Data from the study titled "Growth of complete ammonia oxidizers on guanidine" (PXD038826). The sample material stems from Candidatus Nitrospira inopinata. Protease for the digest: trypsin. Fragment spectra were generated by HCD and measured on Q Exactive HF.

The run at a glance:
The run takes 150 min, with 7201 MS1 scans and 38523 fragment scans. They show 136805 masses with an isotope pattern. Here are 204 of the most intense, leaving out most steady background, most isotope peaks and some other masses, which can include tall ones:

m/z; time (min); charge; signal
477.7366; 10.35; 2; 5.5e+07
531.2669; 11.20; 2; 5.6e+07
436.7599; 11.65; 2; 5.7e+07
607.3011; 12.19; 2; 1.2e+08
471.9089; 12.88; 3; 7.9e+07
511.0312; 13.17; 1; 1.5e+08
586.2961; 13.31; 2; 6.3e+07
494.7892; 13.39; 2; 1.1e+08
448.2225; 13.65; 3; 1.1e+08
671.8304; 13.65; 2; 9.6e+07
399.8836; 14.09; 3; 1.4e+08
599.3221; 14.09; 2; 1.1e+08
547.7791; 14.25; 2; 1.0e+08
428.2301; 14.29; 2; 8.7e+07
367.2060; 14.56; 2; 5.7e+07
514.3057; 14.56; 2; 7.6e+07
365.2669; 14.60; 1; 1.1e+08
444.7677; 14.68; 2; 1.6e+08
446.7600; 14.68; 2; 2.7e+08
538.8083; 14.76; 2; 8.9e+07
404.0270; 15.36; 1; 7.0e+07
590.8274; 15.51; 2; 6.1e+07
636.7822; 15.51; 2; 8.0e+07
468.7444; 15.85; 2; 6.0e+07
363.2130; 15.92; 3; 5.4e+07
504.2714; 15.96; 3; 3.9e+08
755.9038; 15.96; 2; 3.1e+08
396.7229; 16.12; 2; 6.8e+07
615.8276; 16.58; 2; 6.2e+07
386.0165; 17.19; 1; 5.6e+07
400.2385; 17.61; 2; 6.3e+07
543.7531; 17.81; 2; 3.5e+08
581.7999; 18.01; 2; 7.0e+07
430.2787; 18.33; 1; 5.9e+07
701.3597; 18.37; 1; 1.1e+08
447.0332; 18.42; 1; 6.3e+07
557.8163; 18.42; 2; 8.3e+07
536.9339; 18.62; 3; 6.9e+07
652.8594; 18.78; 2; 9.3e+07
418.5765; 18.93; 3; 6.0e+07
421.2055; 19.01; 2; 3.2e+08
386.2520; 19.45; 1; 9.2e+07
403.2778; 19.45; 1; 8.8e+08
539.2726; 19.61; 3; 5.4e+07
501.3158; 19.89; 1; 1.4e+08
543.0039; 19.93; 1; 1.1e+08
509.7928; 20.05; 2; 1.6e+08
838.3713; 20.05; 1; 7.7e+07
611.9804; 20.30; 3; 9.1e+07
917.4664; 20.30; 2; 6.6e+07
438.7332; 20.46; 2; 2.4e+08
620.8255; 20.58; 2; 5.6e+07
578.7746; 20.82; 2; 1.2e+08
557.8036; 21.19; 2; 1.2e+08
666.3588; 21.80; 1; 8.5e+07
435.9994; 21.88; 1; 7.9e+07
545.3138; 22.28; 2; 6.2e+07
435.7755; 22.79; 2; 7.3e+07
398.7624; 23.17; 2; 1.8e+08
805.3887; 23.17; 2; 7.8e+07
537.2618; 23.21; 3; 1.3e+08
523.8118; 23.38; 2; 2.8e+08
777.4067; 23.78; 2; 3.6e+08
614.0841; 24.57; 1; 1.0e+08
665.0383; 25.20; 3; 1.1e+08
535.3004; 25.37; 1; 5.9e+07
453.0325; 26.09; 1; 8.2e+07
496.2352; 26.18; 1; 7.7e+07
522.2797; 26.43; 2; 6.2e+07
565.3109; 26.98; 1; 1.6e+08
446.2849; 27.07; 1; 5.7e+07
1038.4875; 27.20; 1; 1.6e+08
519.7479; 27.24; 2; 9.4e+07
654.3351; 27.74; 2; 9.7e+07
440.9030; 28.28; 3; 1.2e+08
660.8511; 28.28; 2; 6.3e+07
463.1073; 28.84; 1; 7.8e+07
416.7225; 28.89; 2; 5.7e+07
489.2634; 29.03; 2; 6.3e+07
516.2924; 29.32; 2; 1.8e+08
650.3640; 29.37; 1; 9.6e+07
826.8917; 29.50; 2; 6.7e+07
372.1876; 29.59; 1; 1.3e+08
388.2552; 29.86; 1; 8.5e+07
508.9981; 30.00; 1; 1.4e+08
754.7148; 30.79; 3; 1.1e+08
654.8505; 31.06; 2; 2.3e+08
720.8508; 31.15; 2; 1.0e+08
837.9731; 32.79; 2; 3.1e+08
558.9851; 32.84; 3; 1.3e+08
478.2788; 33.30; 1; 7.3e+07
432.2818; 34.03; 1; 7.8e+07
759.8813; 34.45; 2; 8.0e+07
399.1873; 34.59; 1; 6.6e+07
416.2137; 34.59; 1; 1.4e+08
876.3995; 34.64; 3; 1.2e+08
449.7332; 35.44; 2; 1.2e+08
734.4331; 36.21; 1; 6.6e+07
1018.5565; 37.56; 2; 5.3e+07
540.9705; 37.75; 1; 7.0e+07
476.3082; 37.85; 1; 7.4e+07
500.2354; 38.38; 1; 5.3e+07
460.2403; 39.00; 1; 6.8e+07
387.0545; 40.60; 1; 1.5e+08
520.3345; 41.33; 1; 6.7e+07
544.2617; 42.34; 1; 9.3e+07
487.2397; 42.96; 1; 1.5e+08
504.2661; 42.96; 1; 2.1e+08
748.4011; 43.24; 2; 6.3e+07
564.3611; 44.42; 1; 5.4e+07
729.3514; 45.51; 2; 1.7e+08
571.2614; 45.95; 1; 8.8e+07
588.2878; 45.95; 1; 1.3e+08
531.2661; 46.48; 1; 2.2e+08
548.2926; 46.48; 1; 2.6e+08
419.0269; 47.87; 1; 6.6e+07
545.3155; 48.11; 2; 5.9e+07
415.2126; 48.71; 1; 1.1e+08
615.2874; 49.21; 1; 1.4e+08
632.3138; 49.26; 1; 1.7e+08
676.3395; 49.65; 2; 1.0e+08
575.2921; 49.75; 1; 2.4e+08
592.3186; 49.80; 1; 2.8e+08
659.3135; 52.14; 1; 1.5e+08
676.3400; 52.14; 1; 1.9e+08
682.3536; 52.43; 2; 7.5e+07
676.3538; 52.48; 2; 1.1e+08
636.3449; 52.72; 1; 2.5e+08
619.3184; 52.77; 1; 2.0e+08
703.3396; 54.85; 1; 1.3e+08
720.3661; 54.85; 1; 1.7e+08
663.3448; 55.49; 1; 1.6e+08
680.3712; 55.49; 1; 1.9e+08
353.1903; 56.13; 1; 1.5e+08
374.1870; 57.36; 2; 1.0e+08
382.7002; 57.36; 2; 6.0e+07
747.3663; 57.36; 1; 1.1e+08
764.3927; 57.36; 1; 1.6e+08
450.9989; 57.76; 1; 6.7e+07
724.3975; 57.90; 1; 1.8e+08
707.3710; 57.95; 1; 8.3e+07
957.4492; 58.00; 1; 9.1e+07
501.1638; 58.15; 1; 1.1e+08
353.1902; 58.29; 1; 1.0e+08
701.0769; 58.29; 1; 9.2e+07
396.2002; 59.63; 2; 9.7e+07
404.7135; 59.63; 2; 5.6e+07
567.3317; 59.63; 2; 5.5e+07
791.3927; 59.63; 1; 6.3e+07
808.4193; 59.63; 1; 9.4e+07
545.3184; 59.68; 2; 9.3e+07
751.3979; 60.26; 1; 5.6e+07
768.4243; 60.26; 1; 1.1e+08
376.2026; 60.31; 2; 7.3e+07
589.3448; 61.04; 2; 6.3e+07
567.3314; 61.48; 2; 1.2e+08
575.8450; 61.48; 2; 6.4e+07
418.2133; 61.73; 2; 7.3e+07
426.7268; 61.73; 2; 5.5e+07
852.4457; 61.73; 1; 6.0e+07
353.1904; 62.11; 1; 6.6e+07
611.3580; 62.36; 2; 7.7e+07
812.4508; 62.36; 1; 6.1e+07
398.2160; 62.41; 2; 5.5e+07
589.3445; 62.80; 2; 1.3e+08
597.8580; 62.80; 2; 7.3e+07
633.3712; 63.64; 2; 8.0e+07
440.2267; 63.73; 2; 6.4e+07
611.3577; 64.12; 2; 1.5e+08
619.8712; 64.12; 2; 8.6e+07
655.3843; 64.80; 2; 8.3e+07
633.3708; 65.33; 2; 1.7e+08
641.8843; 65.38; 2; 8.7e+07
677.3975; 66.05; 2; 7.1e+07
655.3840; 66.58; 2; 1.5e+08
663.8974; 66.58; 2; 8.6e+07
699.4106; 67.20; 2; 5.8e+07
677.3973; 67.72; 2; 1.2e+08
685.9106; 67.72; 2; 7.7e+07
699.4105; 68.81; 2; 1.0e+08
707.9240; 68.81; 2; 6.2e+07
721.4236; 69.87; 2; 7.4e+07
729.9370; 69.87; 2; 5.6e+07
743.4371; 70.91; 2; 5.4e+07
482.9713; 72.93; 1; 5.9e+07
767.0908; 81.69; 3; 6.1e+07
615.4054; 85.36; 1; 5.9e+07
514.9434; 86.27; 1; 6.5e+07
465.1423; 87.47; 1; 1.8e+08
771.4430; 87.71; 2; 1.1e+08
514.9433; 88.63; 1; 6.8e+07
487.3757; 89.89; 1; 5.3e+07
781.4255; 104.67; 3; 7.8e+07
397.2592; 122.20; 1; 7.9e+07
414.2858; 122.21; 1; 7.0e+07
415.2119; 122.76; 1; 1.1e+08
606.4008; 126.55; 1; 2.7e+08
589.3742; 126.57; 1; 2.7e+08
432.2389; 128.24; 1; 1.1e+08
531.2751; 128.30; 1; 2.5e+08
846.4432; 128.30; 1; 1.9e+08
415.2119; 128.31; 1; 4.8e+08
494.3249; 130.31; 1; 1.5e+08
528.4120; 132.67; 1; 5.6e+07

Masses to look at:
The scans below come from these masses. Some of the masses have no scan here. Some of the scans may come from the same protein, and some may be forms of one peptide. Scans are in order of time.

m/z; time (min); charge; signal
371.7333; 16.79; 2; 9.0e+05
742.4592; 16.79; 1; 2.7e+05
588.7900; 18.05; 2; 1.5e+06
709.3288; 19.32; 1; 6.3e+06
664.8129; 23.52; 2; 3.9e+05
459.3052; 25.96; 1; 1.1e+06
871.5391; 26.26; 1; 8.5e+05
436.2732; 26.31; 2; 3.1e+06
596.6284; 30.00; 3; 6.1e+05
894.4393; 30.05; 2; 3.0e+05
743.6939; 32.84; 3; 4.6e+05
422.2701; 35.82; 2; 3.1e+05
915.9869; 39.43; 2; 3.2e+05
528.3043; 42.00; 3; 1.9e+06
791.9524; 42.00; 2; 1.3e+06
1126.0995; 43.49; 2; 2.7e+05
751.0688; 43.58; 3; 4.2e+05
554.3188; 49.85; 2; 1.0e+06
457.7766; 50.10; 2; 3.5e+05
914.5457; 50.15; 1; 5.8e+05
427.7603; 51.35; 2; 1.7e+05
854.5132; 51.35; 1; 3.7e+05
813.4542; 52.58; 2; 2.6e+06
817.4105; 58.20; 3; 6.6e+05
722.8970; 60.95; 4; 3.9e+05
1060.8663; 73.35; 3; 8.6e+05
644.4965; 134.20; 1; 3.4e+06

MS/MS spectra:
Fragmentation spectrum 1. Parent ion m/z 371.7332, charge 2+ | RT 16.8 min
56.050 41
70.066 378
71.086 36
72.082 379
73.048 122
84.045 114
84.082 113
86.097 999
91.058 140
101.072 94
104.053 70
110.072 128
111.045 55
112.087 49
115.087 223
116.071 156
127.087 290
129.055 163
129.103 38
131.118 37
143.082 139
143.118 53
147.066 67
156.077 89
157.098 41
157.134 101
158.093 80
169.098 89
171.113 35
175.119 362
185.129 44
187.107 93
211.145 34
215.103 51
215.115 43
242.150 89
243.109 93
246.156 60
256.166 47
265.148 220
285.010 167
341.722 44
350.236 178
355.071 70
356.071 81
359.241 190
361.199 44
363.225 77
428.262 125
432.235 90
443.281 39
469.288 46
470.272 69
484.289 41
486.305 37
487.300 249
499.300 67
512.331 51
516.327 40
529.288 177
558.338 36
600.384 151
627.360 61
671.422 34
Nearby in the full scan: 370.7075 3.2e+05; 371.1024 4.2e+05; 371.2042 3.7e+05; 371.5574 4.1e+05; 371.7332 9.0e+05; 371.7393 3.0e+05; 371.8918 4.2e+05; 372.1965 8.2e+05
Labelled peaks: y1 +R at 175.119, y2 +A at 246.156, y3 +L at 359.241, y4 +Q at 487.300, y5 +L at 600.384, y6 +A at 671.422, b2 +AA at 143.082, b3 +L at 256.166, y1-NH3 at 158.093, y4-H2O at 469.288, y4-NH3 at 470.272, a2 at 115.087, imm Q-NH3 at 84.045, imm L/I at 86.097, imm Q at 101.072, imm R-NH3 at 112.087
Proposed peptide: AALQLAR
Probability correct: 0.99
From: Glycerol-3-phosphate dehydrogenase [NAD(P)+] (gpsA, A0A0S4KX16, Candidatus Nitrospira)

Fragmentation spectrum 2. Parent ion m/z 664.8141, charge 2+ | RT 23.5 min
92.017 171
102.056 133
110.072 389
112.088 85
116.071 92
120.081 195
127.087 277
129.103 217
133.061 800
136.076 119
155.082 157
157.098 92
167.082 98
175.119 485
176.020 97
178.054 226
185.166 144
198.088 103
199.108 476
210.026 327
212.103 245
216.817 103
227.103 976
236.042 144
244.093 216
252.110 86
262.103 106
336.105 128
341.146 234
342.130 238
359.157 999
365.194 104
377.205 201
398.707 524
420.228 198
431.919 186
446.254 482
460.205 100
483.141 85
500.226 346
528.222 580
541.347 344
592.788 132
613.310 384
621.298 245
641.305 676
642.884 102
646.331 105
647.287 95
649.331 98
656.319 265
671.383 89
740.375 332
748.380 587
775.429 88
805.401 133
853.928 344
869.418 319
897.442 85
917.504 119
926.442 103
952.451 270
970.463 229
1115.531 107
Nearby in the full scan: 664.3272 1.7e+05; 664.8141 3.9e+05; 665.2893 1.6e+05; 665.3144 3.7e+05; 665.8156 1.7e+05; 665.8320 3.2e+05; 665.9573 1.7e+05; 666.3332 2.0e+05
Labelled peaks: y1 +N at 133.061, y2 +E at 262.103, y3 +P at 359.157, y4 +T at 460.205, b4 at 528.222, b5 +I at 641.305, b6 +V at 740.375, b7 +E at 869.418, b8 +T at 970.463, y2-H2O at 244.093, y3-H2O at 341.146, y3-NH3 at 342.130, b8-H2O at 952.451, a4 at 500.226, a5 at 613.310, int NHI at 365.194, imm E at 102.056, imm H at 110.072, imm F at 120.081
Proposed peptide: FENHIVETPEN
Probability correct: 0.99
From: Uncharacterized protein (NITINOP_1997, A0A0S4KUH3, Candidatus Nitrospira)

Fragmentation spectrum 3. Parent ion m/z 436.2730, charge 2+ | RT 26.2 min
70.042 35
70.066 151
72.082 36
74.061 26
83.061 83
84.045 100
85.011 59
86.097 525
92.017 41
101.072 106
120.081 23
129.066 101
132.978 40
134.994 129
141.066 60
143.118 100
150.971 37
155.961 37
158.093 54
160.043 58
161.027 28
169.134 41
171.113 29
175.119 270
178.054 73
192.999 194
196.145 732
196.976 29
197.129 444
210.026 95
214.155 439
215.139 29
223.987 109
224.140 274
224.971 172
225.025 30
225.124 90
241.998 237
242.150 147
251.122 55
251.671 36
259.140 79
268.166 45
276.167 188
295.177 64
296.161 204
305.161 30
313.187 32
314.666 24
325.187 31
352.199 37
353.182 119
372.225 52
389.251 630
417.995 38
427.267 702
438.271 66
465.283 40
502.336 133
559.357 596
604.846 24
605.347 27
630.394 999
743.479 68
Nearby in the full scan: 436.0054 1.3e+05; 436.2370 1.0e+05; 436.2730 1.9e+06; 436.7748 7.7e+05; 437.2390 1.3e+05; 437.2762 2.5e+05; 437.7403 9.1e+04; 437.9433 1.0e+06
Labelled peaks: y1 +R at 175.119, y2 +T at 276.167, y3 +L at 389.251, y4 +I at 502.336, y4²⁺ at 251.671, y5 +G at 559.357, y6 +A at 630.394, y7 +L at 743.479, b2 +QL at 242.150, b3 +A at 313.187, y1-NH3 at 158.093, y2-NH3 at 259.140, y3-NH3 at 372.225, b2-H2O at 224.140, b2-NH3 at 225.124, b3-H2O at 295.177, b3-NH3 at 296.161, b4-H2O at 352.199, b4-NH3 at 353.182, b5-H2O at 465.283, a1 at 101.072, a2 at 214.155, precursor-H2O²⁺ at 427.267, int AG at 129.066, int GI-CO at 143.118, int GI at 171.113, int LT-H2O at 197.129, int LT at 215.139, imm T at 74.061, imm Q-NH3 at 84.045, imm L/I at 86.097
Proposed peptide: QLAGILTR
Probability correct: 0.99
From: Putative ABC-type transport system, periplasmic binding component (NITINOP_0652, A0A0S4KTH7, Candidatus Nitrospira)

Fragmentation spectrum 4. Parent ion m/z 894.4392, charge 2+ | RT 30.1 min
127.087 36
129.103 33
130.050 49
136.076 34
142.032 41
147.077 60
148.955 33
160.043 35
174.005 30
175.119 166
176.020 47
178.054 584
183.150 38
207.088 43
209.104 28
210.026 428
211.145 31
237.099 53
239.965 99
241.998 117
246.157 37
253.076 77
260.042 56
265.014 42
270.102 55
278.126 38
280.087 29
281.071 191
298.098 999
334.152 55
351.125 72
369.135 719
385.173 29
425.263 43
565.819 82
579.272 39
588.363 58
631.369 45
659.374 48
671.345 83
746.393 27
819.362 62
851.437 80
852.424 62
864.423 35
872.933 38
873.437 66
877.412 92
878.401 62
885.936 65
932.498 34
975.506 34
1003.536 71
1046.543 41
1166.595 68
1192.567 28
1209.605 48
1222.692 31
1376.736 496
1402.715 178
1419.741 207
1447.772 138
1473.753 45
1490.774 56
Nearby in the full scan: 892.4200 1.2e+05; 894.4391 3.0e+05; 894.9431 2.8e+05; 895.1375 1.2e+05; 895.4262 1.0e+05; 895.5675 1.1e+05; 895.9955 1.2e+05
Labelled peaks: y1 +R at 175.119, y4 +VWK(+43.01) at 631.369, y5 +D at 746.393, y7 +TQ at 975.506, y8 +A at 1046.543, y9 +Y at 1209.605, y11 +PI at 1419.741, y12 +A at 1490.774, b2 +C(+57.02)H at 298.098, b3 +A at 369.135, b5 +PI at 579.272, y9-NH3 at 1192.567, y11-NH3 at 1402.715, y12-NH3 at 1473.753, b2-H2O at 280.087, b3-H2O at 351.125, a2 at 270.102, int PI-CO at 183.150, int HA at 209.104, int PI at 211.145, imm Y at 136.076
Proposed peptide: C(+57.02)HAPIYATQDVWK(+43.01)R
Probability correct: 0.85
From: BFN domain-containing protein (NITINOP_2470, A0A0S4L0B7, Candidatus Nitrospira)

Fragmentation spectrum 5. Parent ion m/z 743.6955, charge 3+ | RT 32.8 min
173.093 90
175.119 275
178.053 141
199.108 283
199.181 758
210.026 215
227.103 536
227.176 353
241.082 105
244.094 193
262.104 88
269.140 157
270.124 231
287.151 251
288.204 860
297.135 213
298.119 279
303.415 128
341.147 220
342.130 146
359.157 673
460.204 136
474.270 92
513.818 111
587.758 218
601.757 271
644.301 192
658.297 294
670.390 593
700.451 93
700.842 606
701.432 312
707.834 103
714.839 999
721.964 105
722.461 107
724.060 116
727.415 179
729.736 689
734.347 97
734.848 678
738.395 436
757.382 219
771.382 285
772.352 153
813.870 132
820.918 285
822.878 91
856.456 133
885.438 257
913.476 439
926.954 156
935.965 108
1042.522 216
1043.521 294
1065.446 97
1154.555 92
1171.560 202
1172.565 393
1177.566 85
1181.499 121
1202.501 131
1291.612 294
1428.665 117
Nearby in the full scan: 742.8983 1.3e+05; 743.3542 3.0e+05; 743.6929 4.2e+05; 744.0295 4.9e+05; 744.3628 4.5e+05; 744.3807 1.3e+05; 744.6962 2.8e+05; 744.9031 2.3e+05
Against scan 2, the neutral mass is about 900.45 Da heavier. Recurring here: that scan's y2, y3 and y4. Moved by the same mass: that scan's b4 to 1428.665 (b12 here).
Labelled peaks: y2 +EN at 262.104, y3 +P at 359.157, y4 +T at 460.204, b2 +LL at 227.176, b10 at 1177.566, b11 +N at 1291.612, b12 +H at 1428.665, b12²⁺ at 714.839, b13²⁺ +I at 771.382, b14²⁺ +V at 820.918, b15²⁺ +E at 885.438, b16²⁺ +T at 935.965, y2-H2O at 244.094, y3-H2O at 341.147, y3-NH3 at 342.130, y12-NH3²⁺ at 734.347, b16-H2O²⁺ at 926.954, a2 at 199.181
Proposed peptide: LLAEGC(+57.02)TRFENHIVETPEN
Probability correct: 0.99
From: Uncharacterized protein (NITINOP_1997, A0A0S4KUH3, Candidatus Nitrospira)

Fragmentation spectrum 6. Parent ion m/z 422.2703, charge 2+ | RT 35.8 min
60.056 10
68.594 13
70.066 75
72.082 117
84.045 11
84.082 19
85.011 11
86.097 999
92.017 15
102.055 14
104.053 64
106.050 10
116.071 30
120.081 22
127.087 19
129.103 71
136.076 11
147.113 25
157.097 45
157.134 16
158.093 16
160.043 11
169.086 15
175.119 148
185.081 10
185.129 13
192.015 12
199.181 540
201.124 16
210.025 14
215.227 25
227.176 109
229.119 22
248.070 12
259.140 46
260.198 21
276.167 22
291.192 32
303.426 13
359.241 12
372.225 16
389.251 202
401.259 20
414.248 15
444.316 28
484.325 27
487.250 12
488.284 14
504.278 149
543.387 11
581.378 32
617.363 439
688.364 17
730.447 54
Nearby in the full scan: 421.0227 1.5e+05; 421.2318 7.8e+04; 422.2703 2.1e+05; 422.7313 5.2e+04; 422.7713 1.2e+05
Labelled peaks: y1 +R at 175.119, y2 +T at 276.167, y3 +I at 389.251, y4 +D at 504.278, y5 +L at 617.363, y6 +I at 730.447, b2 +LI at 227.176, y1-NH3 at 158.093, y2-NH3 at 259.140, y3-NH3 at 372.225, y4-NH3 at 487.250, a2 at 199.181, int LD-CO at 201.124, int LD at 229.119, imm L/I at 86.097
Proposed peptide: LILDITR
Probability correct: 0.99
From: Putative ABC-type transport system, periplasmic binding component (NITINOP_0652, A0A0S4KTH7, Candidatus Nitrospira)

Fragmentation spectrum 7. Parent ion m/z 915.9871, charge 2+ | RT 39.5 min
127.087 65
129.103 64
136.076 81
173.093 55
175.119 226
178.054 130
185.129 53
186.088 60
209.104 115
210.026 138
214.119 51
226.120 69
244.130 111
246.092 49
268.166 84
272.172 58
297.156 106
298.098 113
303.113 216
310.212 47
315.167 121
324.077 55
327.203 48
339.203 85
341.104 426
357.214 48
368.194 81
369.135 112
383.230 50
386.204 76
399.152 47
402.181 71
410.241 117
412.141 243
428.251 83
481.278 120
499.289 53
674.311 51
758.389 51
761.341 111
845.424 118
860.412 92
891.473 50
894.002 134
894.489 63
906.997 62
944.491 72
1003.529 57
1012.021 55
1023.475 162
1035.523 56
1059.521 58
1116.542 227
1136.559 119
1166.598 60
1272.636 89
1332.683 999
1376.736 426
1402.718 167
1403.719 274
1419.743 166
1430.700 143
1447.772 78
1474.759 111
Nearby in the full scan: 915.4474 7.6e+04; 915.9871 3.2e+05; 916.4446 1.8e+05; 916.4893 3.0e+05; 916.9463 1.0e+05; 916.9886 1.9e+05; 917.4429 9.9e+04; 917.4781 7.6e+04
Labelled peaks: y1 +R at 175.119, y2 +P at 272.172, y6 at 674.311, y7 +S at 761.341, y8 +V at 860.412, y9 +Y at 1023.475, y10 +L at 1136.559, y12 +PV at 1332.683, y13 +A at 1403.719, y14 +A at 1474.759, b2 +LA at 185.129, b4 +TA at 357.214, b5 +A at 428.251, b6 +A at 499.289, b3-H2O at 268.166, b4-H2O at 339.203, b5-H2O at 410.241, b6-H2O at 481.278, int AAA at 214.119, int ATA-H2O at 226.120, int ATA at 244.130, int PVL at 310.212, int ATAA at 315.167, imm Y at 136.076
Proposed peptide: LATAAAPVLYVSGEESPR
Probability correct: 0.99
From: DNA repair protein RadA (radA, A0A0S4KX60, Candidatus Nitrospira)

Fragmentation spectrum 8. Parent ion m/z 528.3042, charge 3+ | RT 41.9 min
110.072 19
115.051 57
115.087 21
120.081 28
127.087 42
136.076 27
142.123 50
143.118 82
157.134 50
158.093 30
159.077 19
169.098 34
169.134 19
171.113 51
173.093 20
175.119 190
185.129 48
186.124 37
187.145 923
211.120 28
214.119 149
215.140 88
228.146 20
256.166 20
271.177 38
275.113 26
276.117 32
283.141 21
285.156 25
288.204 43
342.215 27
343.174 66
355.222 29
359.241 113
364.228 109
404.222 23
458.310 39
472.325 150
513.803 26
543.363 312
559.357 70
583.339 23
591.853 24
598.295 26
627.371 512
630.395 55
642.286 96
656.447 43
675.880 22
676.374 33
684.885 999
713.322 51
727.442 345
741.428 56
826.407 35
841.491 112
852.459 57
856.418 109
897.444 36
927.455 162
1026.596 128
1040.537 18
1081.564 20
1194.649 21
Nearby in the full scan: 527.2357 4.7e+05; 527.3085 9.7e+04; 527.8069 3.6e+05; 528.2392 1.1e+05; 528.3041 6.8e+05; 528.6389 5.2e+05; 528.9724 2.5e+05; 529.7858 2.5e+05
Labelled peaks: y1 +R at 175.119, y2 +L at 288.204, y3 +A at 359.241, y4 +L at 472.325, y5 +A at 543.363, y6 +I at 656.447, y10 at 1026.596, y10²⁺ at 513.803, y11²⁺ +R at 591.853, y12²⁺ +A at 627.371, y13²⁺ +D at 684.885, y14²⁺ +I at 741.428, b2 +TI at 215.140, b8 at 856.418, b9 +A at 927.455, b10 +I at 1040.537, y1-NH3 at 158.093, y2-NH3 at 271.177, y3-NH3 at 342.215, y11-NH3²⁺ at 583.339, y13-H2O²⁺ at 675.880, y13-NH3²⁺ at 676.374, a2 at 187.145, int AI-CO at 157.134, int AI at 185.129, int AR at 228.146, int AIA at 256.166, int DAR at 343.174
Proposed peptide: TIDARPSDAIALALR
Probability correct: 0.99
From: BFN domain-containing protein (NITINOP_2470, A0A0S4L0B7, Candidatus Nitrospira)

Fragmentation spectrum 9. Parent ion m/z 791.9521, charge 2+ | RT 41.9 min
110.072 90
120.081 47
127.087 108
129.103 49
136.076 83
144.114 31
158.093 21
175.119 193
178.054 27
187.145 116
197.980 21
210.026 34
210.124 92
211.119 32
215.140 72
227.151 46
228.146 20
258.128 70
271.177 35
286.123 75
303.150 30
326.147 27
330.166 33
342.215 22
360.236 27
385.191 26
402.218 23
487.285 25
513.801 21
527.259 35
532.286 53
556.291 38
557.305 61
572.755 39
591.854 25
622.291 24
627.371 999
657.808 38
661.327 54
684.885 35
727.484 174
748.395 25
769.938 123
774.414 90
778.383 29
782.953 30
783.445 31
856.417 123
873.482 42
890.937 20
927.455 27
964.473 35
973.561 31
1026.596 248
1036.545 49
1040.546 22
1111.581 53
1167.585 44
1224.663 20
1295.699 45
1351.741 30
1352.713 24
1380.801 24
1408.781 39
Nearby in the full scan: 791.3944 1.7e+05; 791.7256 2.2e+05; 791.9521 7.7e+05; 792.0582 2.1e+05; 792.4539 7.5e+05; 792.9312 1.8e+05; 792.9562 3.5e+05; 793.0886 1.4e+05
Same neutral mass as scan 8, at another charge and at about the same time. The peaks in common include scan 8's b9, b10, y1, y10, y10²⁺, y11²⁺, y12²⁺ and y13²⁺.
Labelled peaks: y1 +R at 175.119, y7 at 727.484, y10 +PSD at 1026.596, y10²⁺ at 513.801, y11²⁺ +R at 591.854, y12²⁺ +A at 627.371, y13²⁺ +D at 684.885, b2 +TI at 215.140, b3 +D at 330.166, b5 +AR at 557.305, b8 +PSD at 856.417, b9 +A at 927.455, b10 +I at 1040.546, b11 +A at 1111.581, b11²⁺ at 556.291, b12 +L at 1224.663, b13 +A at 1295.699, b14 +L at 1408.781, y1-NH3 at 158.093, y2-NH3 at 271.177, y3-NH3 at 342.215, y13-NH3 at 1351.741, a2 at 187.145, precursor-H2O²⁺ at 782.953, int AR at 228.146
Proposed peptide: TIDARPSDAIALALR
Probability correct: 0.99
From: BFN domain-containing protein (NITINOP_2470, A0A0S4L0B7, Candidatus Nitrospira)

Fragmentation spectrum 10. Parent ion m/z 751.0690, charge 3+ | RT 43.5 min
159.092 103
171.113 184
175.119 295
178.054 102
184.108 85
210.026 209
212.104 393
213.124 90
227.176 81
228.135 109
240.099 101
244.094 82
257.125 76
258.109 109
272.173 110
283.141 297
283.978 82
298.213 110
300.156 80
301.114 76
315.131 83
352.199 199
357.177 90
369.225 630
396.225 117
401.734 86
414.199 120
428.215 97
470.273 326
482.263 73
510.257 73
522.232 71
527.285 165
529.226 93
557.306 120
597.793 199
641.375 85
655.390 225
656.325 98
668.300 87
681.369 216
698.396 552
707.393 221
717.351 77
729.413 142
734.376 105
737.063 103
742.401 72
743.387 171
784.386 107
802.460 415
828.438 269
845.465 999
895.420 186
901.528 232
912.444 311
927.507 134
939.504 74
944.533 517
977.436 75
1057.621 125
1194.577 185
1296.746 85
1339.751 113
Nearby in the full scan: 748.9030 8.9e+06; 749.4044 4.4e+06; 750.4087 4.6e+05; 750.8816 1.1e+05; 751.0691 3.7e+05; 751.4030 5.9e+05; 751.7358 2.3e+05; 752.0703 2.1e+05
Labelled peaks: y1 +R at 175.119, y2 +P at 272.173, y3 +P at 369.225, y4 +T at 470.273, y5 +K(+43.01) at 641.375, y6 +G at 698.396, y7 +F at 845.465, y8 +V at 944.533, y9 +L at 1057.621, y12 +PNA at 1339.751, b2 +VA at 171.113, b3 +E at 300.156, b4 +N at 414.199, b5 +L at 527.285, b6 +E at 656.325, b7 +Q at 784.386, b8 +Q at 912.444, b11 +PNA at 1194.577, y3-NH3 at 352.199, y6-NH3 at 681.369, y7-NH3 at 828.438, y8-NH3 at 927.507, b5-NH3 at 510.257, b8-NH3 at 895.420, int PN-CO at 184.108, int PN at 212.104, int NL at 228.135, int EQ-H2O at 240.099, int EN at 244.094, int QQ at 257.125, int EQ at 258.109, int PNA at 283.141, int AEN at 315.131, int ENL at 357.177, int PNAL at 396.225, int AENL at 428.215
Proposed peptide: VAENLEQQPNALVFGK(+43.01)TPPR
Probability correct: 0.90
From: Putative ABC-type transport system, periplasmic binding component (NITINOP_0652, A0A0S4KTH7, Candidatus Nitrospira)

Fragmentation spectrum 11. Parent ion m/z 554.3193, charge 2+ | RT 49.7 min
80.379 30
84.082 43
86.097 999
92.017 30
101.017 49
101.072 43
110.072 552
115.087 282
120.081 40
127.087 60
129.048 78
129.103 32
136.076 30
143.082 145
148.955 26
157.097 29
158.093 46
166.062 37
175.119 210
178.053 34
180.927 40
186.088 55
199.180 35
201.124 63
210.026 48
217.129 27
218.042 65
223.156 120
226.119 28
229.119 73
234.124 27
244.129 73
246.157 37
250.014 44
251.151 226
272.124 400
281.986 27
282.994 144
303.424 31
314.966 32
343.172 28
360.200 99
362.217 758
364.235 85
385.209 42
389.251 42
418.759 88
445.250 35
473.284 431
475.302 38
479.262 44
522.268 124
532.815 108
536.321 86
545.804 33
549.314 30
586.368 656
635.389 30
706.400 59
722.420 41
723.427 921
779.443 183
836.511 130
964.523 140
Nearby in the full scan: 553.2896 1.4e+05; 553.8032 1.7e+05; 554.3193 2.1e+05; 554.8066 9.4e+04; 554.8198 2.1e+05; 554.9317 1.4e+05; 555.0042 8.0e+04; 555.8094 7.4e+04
Labelled peaks: y1 +R at 175.119, y2 +A at 246.157, y3 +N at 360.200, y4 +I at 473.284, y5 +L at 586.368, y6 +H at 723.427, y6²⁺ at 362.217, y7 +I at 836.511, y7²⁺ at 418.759, y8²⁺ +L at 475.302, b2 +(+43.01)-DL at 272.124, b3 +I at 385.209, b4 +H at 522.268, y1-NH3 at 158.093, y3-NH3 at 343.172, y6-NH3 at 706.400, a2 at 244.129, precursor-NH3²⁺ at 545.804, int NA at 186.088, int IH-CO at 223.156, int IH at 251.151, int LIH at 364.235, imm L/I at 86.097, imm H at 110.072
Proposed peptide: (+43.01)-DLIHLINAR
Probability correct: 0.85
From: Uncharacterized protein (NITINOP_1997, A0A0S4KUH3, Candidatus Nitrospira)

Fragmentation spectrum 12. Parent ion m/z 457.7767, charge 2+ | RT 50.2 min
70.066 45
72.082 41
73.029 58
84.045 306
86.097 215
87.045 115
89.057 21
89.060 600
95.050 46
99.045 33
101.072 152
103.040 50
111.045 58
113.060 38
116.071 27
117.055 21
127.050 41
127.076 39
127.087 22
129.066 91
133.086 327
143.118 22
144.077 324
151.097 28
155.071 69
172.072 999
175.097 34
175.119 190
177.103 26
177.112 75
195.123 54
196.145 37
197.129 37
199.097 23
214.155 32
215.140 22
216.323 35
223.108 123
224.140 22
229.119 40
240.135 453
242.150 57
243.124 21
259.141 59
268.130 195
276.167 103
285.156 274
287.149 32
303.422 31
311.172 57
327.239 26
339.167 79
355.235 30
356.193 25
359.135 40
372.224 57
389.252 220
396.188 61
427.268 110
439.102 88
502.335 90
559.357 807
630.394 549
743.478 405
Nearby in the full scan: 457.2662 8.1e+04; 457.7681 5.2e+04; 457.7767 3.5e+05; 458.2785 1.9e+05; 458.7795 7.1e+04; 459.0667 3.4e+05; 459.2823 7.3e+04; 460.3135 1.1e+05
Against scan 3, the neutral mass is about 43.01 Da heavier. Recurring here: that scan's y1, y2, y3, y4, y5, y6 and y7. Shifted by that mass: that scan's b2 to 285.156, b3 to 356.193.
Labelled peaks: y1 +R at 175.119, y2 +T at 276.167, y3 +L at 389.252, y4 +I at 502.335, y5 +G at 559.357, y6 +A at 630.394, y7 +L at 743.478, b1 +(+43.01)-Q at 172.072, b2 +L at 285.156, b3 +A at 356.193, y2-NH3 at 259.141, y3-NH3 at 372.224, b2-NH3 at 268.130, b3-NH3 at 339.167, b4-NH3 at 396.188, a1 at 144.077, int AG at 129.066, int LT-H2O at 197.129, int LT at 215.140, int LAG at 242.150, int LAGI at 355.235, imm Q-NH3 at 84.045, imm L/I at 86.097, imm Q at 101.072
Proposed peptide: (+43.01)-QLAGILTR
Probability correct: 0.85
From: Putative ABC-type transport system, periplasmic binding component (NITINOP_0652, A0A0S4KTH7, Candidatus Nitrospira)

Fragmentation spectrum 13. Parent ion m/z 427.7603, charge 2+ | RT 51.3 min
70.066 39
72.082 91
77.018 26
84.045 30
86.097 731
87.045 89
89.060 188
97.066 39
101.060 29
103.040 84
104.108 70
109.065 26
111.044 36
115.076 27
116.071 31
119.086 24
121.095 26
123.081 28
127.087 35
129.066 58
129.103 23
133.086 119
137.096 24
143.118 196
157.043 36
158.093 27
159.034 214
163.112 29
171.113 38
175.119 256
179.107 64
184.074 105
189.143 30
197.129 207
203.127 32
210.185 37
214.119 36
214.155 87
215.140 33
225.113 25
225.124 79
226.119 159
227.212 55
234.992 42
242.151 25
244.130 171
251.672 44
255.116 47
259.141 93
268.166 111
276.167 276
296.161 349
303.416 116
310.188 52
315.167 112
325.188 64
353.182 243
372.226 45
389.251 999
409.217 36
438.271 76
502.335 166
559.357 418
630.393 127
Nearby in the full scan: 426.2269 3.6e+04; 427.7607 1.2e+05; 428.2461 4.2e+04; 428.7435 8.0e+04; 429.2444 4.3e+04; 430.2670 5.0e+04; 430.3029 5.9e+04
Against scan 3, the neutral mass is about 17.03 Da lighter. Shared peaks include that scan's y1, y2, y3, y4, y4²⁺, y5 and y6. Moved by the same mass: that scan's b2 to 225.124, b3 to 296.161.
Labelled peaks: y1 +R at 175.119, y2 +T at 276.167, y3 +L at 389.251, y4 +I at 502.335, y4²⁺ at 251.672, y5 +G at 559.357, y6 +A at 630.393, b2 +(-17.03)-QL at 225.124, b3 +A at 296.161, b4 +G at 353.182, y1-NH3 at 158.093, y2-NH3 at 259.141, y3-NH3 at 372.226, a1 at 84.045, a2 at 197.129, a3 at 268.166, a4 at 325.188, int AG at 129.066, int GI-CO at 143.118, int GI at 171.113, int LT at 215.140, int LAG at 242.151, imm L/I at 86.097
Proposed peptide: (-17.03)-QLAGILTR
Probability correct: 0.99
From: Putative ABC-type transport system, periplasmic binding component (NITINOP_0652, A0A0S4KTH7, Candidatus Nitrospira)

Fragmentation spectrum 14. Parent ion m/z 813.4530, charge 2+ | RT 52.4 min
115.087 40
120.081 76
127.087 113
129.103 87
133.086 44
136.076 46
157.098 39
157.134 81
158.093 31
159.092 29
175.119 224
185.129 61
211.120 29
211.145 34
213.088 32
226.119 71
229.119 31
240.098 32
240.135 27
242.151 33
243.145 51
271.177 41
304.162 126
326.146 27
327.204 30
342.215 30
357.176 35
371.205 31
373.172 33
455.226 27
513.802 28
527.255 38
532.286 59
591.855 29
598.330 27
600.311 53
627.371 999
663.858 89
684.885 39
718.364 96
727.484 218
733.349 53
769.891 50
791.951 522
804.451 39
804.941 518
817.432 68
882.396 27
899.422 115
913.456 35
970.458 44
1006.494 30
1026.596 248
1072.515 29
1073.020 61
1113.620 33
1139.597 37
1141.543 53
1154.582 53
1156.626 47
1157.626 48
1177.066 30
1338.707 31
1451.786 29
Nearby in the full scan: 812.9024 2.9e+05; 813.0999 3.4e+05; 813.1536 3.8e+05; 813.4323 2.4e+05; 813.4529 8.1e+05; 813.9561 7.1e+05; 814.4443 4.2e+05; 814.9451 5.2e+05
Compared with scan 8, the neutral mass is about 43.00 Da heavier. Shared peaks include scan 8's y1, y10, y10²⁺, y11²⁺, y12²⁺ and y13²⁺. Shifted by that mass: that scan's b8 to 899.422, b9 to 970.458.
Labelled peaks: y1 +R at 175.119, y7 at 727.484, y10 +PSD at 1026.596, y10²⁺ at 513.802, y11²⁺ +R at 591.855, y12²⁺ +A at 627.371, y13²⁺ +D at 684.885, b3 +(+43.01)-TID at 373.172, b5 +AR at 600.311, b8 +PSD at 899.422, b9 +A at 970.458, b11 +IA at 1154.582, b13 +LA at 1338.707, b14 +L at 1451.786, y1-NH3 at 158.093, y2-NH3 at 271.177, y3-NH3 at 342.215, b2-H2O at 240.135, b8-NH3 at 882.396, precursor-H2O²⁺ at 804.451, precursor-NH3²⁺ at 804.941, int AI-CO at 157.134, int AI at 185.129, int ID at 229.119
Proposed peptide: (+43.01)-TIDARPSDAIALALR
Probability correct: 0.80
From: BFN domain-containing protein (NITINOP_2470, A0A0S4L0B7, Candidatus Nitrospira), if the peptide is right

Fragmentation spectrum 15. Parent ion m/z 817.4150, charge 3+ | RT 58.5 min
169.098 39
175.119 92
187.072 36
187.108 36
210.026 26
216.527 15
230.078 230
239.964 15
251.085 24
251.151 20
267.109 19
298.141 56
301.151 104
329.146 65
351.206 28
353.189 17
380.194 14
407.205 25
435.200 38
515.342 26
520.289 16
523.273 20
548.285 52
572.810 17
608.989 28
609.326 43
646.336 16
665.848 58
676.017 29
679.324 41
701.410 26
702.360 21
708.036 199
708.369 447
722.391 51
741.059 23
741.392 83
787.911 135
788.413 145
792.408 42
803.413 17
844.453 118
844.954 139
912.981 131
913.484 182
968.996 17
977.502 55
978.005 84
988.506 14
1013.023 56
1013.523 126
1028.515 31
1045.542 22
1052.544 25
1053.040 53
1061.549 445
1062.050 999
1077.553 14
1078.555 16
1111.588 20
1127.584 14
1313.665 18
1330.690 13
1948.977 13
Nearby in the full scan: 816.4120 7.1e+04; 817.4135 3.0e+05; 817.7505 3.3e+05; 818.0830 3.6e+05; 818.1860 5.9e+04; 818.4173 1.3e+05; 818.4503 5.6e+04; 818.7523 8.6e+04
Labelled peaks: y1 +R at 175.119, y4 +AIR at 515.342, y6 +GE at 701.410, y6²⁺ at 351.206, y10 at 1045.542, y10²⁺ at 523.273, y11²⁺ +V at 572.810, y12 +W at 1330.690, y12²⁺ at 665.848, y13²⁺ +I at 722.391, y14²⁺ +M at 787.911, y15²⁺ +L at 844.453, y16²⁺ +H at 912.981, y17²⁺ +E at 977.502, y18²⁺ +A at 1013.023, y19²⁺ +P at 1061.549, y19³⁺ at 708.036, y20³⁺ +V at 741.059, b2 +(+43.01)-AD at 230.078, b3 +V at 329.146, y10-NH3 at 1028.515, y11-NH3 at 1127.584, y12-NH3 at 1313.665, y17-NH3²⁺ at 968.996, y19-H2O²⁺ at 1052.544, y19-NH3²⁺ at 1053.040, a3 at 301.151, int PAE at 298.141, int EHL at 380.194, int PAEH at 435.200, int PAEHL at 548.285, int PAEHLM at 679.324, y19³⁺ 13C at 708.369, y14²⁺ 13C at 788.413, y15²⁺ 13C at 844.954, y16²⁺ 13C at 913.484, y17²⁺ 13C at 978.005, y18²⁺ 13C at 1013.523, y19²⁺ 13C at 1062.050
Proposed peptide: (+43.01)-ADVPAEHLMIWVGASEGEAIRR
Probability correct: 0.85
From: BFN domain-containing protein (NITINOP_2470, A0A0S4L0B7, Candidatus Nitrospira)

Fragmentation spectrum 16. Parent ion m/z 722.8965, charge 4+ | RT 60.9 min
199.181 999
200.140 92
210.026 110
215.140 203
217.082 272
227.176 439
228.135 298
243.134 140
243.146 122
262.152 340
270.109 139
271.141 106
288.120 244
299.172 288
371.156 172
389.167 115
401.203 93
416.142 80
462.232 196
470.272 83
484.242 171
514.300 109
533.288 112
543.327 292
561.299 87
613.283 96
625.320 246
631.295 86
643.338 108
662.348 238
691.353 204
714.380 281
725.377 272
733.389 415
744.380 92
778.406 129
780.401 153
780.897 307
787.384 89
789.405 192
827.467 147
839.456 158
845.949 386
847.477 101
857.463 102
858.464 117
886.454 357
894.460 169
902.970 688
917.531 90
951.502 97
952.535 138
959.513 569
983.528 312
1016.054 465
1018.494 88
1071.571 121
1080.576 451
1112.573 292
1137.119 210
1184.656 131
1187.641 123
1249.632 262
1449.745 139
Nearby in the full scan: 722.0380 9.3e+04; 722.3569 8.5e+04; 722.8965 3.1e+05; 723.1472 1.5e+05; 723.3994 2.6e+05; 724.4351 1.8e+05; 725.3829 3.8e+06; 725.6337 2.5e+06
Labelled peaks: y2 +SR at 262.152, y4 +AE at 462.232, y5 +V at 561.299, y6 +T at 662.348, y7 +A at 733.389, y9 +HL at 983.528, y10 +E at 1112.573, y11 +H at 1249.632, y11²⁺ at 625.320, y13 +SL at 1449.745, y13²⁺ at 725.377, y14²⁺ +Q at 789.405, y15²⁺ +L at 845.949, y16²⁺ +N at 902.970, y17²⁺ +L at 959.513, y18²⁺ +L at 1016.054, y19²⁺ +E at 1080.576, y20²⁺ +L at 1137.119, y21²⁺ +T at 1187.641, b2 +LL at 227.176, b8 at 857.463, y14-H2O²⁺ at 780.401, y14-NH3²⁺ at 780.897, y16-NH3²⁺ at 894.460, y19-H2O²⁺ at 1071.571, b8-H2O at 839.456, b9-H2O at 952.535, a2 at 199.181, int LN-CO at 200.140, int LT at 215.140, int TD at 217.082, int LN at 228.135, int LE at 243.134, int TDA-H2O at 270.109, int TDA at 288.120, int TDAT at 389.167, int LTDA at 401.203, b8 13C at 858.464
Proposed peptide: LLTDATLELLNLQSLHEHLATVAESR at M+1
Probability correct: 0.99
From: Uncharacterized protein (NITINOP_1997, A0A0S4KUH3, Candidatus Nitrospira)

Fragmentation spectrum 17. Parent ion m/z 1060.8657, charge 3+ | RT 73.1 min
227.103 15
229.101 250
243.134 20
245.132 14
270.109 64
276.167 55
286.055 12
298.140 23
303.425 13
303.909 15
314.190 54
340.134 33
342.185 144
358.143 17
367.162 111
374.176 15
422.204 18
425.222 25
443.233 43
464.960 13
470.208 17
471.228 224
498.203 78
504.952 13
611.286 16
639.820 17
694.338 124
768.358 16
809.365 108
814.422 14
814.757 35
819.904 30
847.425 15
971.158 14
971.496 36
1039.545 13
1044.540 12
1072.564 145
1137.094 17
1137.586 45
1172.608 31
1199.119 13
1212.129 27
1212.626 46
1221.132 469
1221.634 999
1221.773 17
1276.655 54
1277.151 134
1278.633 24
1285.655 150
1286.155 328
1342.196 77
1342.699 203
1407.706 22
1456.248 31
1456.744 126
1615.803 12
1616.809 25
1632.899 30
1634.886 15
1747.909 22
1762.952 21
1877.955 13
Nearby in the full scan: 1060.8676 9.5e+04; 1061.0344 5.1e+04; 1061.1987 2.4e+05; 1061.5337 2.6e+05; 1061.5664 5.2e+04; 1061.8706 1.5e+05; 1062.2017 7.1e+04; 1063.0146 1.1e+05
Labelled peaks: y2 +TR at 276.167, y6 at 694.338, y7 +D at 809.365, y11 at 1278.633, y11²⁺ at 639.820, y19²⁺ at 1072.564, y20²⁺ +E at 1137.094, y21²⁺ +A at 1172.608, y22²⁺ +P at 1221.132, y23²⁺ +E at 1285.655, y24²⁺ +I at 1342.196, y25²⁺ +M at 1407.706, y26²⁺ +P at 1456.248, y26³⁺ at 971.158, b2 +(+43.01)-PE at 270.109, b3 +P at 367.162, b4 +M at 498.203, b5 +I at 611.286, y22-H2O²⁺ at 1212.129, y22-NH3²⁺ at 1212.626, y23-H2O²⁺ at 1276.655, y23-NH3²⁺ at 1277.151, a4 at 470.208, int EPA at 298.140, int EPM-H2O at 340.134, int PMI at 342.185, int EPM at 358.143, int MIE at 374.176, int EPMI at 471.228, y26³⁺ 13C at 971.496, y22²⁺ 13C at 1221.634, y23²⁺ 13C at 1286.155, y24²⁺ 13C at 1342.699
Proposed peptide: (+43.01)-PEPMIEPAEPLLQLSVDRVVDDSTTETR
Probability correct: 0.40
From: BFN domain-containing protein (NITINOP_2470, A0A0S4L0B7, Candidatus Nitrospira), if the peptide is right

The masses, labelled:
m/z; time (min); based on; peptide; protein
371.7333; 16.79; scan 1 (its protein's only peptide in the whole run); AALQLAR; gpsA (rests on one peptide)
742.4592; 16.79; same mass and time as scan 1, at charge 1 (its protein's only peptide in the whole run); AALQLAR; gpsA (rests on one peptide)
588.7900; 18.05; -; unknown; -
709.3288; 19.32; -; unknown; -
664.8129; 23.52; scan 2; FENHIVETPEN; Uncharacterized protein (A0A0S4KUH3)
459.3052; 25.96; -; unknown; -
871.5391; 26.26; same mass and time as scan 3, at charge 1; QLAGILTR; Putative ABC-type transport system, periplasmic binding component (A0A0S4KTH7)
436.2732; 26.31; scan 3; QLAGILTR; Putative ABC-type transport system, periplasmic binding component (A0A0S4KTH7)
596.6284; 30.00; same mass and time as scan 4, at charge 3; C(+57.02)HAPIYATQDVWK(+43.01)R; BFN domain-containing protein (A0A0S4L0B7)
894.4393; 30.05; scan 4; C(+57.02)HAPIYATQDVWK(+43.01)R; BFN domain-containing protein (A0A0S4L0B7)
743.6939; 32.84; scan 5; LLAEGC(+57.02)TRFENHIVETPEN; Uncharacterized protein (A0A0S4KUH3)
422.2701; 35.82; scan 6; LILDITR; Putative ABC-type transport system, periplasmic binding component (A0A0S4KTH7)
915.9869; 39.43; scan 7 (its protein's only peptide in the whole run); LATAAAPVLYVSGEESPR; radA (rests on one peptide)
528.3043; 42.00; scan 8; TIDARPSDAIALALR; BFN domain-containing protein (A0A0S4L0B7)
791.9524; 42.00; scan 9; TIDARPSDAIALALR; BFN domain-containing protein (A0A0S4L0B7)
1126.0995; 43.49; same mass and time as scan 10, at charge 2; VAENLEQQPNALVFGK(+43.01)TPPR; Putative ABC-type transport system, periplasmic binding component (A0A0S4KTH7)
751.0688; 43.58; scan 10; VAENLEQQPNALVFGK(+43.01)TPPR; Putative ABC-type transport system, periplasmic binding component (A0A0S4KTH7)
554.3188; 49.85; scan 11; (+43.01)-DLIHLINAR; Uncharacterized protein (A0A0S4KUH3)
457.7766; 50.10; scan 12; (+43.01)-QLAGILTR; Putative ABC-type transport system, periplasmic binding component (A0A0S4KTH7)
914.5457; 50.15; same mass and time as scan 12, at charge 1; (+43.01)-QLAGILTR; Putative ABC-type transport system, periplasmic binding component (A0A0S4KTH7)
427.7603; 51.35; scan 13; (-17.03)-QLAGILTR; Putative ABC-type transport system, periplasmic binding component (A0A0S4KTH7)
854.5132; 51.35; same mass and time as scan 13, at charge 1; (-17.03)-QLAGILTR; Putative ABC-type transport system, periplasmic binding component (A0A0S4KTH7)
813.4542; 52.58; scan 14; (+43.01)-TIDARPSDAIALALR (uncertain); BFN domain-containing protein (A0A0S4L0B7), if the peptide is right
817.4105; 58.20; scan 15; (+43.01)-ADVPAEHLMIWVGASEGEAIRR; BFN domain-containing protein (A0A0S4L0B7)
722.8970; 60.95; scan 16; LLTDATLELLNLQSLHEHLATVAESR at M+1; Uncharacterized protein (A0A0S4KUH3)
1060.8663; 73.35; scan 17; (+43.01)-PEPMIEPAEPLLQLSVDRVVDDSTTETR (only a guess); BFN domain-containing protein (A0A0S4L0B7), if the peptide is right
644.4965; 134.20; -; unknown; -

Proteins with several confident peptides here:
- Scans 2, 5, 11 and 16: 4 peptides of Uncharacterized protein (NITINOP_1997, A0A0S4KUH3, Candidatus Nitrospira). These scans cover residues 13-21, 133-158 and 318-336 of its 336 residues.
- Scans 3, 6, 10, 12 and 13: 3 peptides of Putative ABC-type transport system, periplasmic binding component (NITINOP_0652, A0A0S4KTH7, Candidatus Nitrospira). These scans cover residues 82-88 and 289-316 of its 321 residues.
- Scans 4, 8, 9 and 15: 3 peptides of BFN domain-containing protein (NITINOP_2470, A0A0S4L0B7, Candidatus Nitrospira). These scans cover residues 36-57 and 111-139 of its 162 residues. Scans 14 and 17 may belong here too.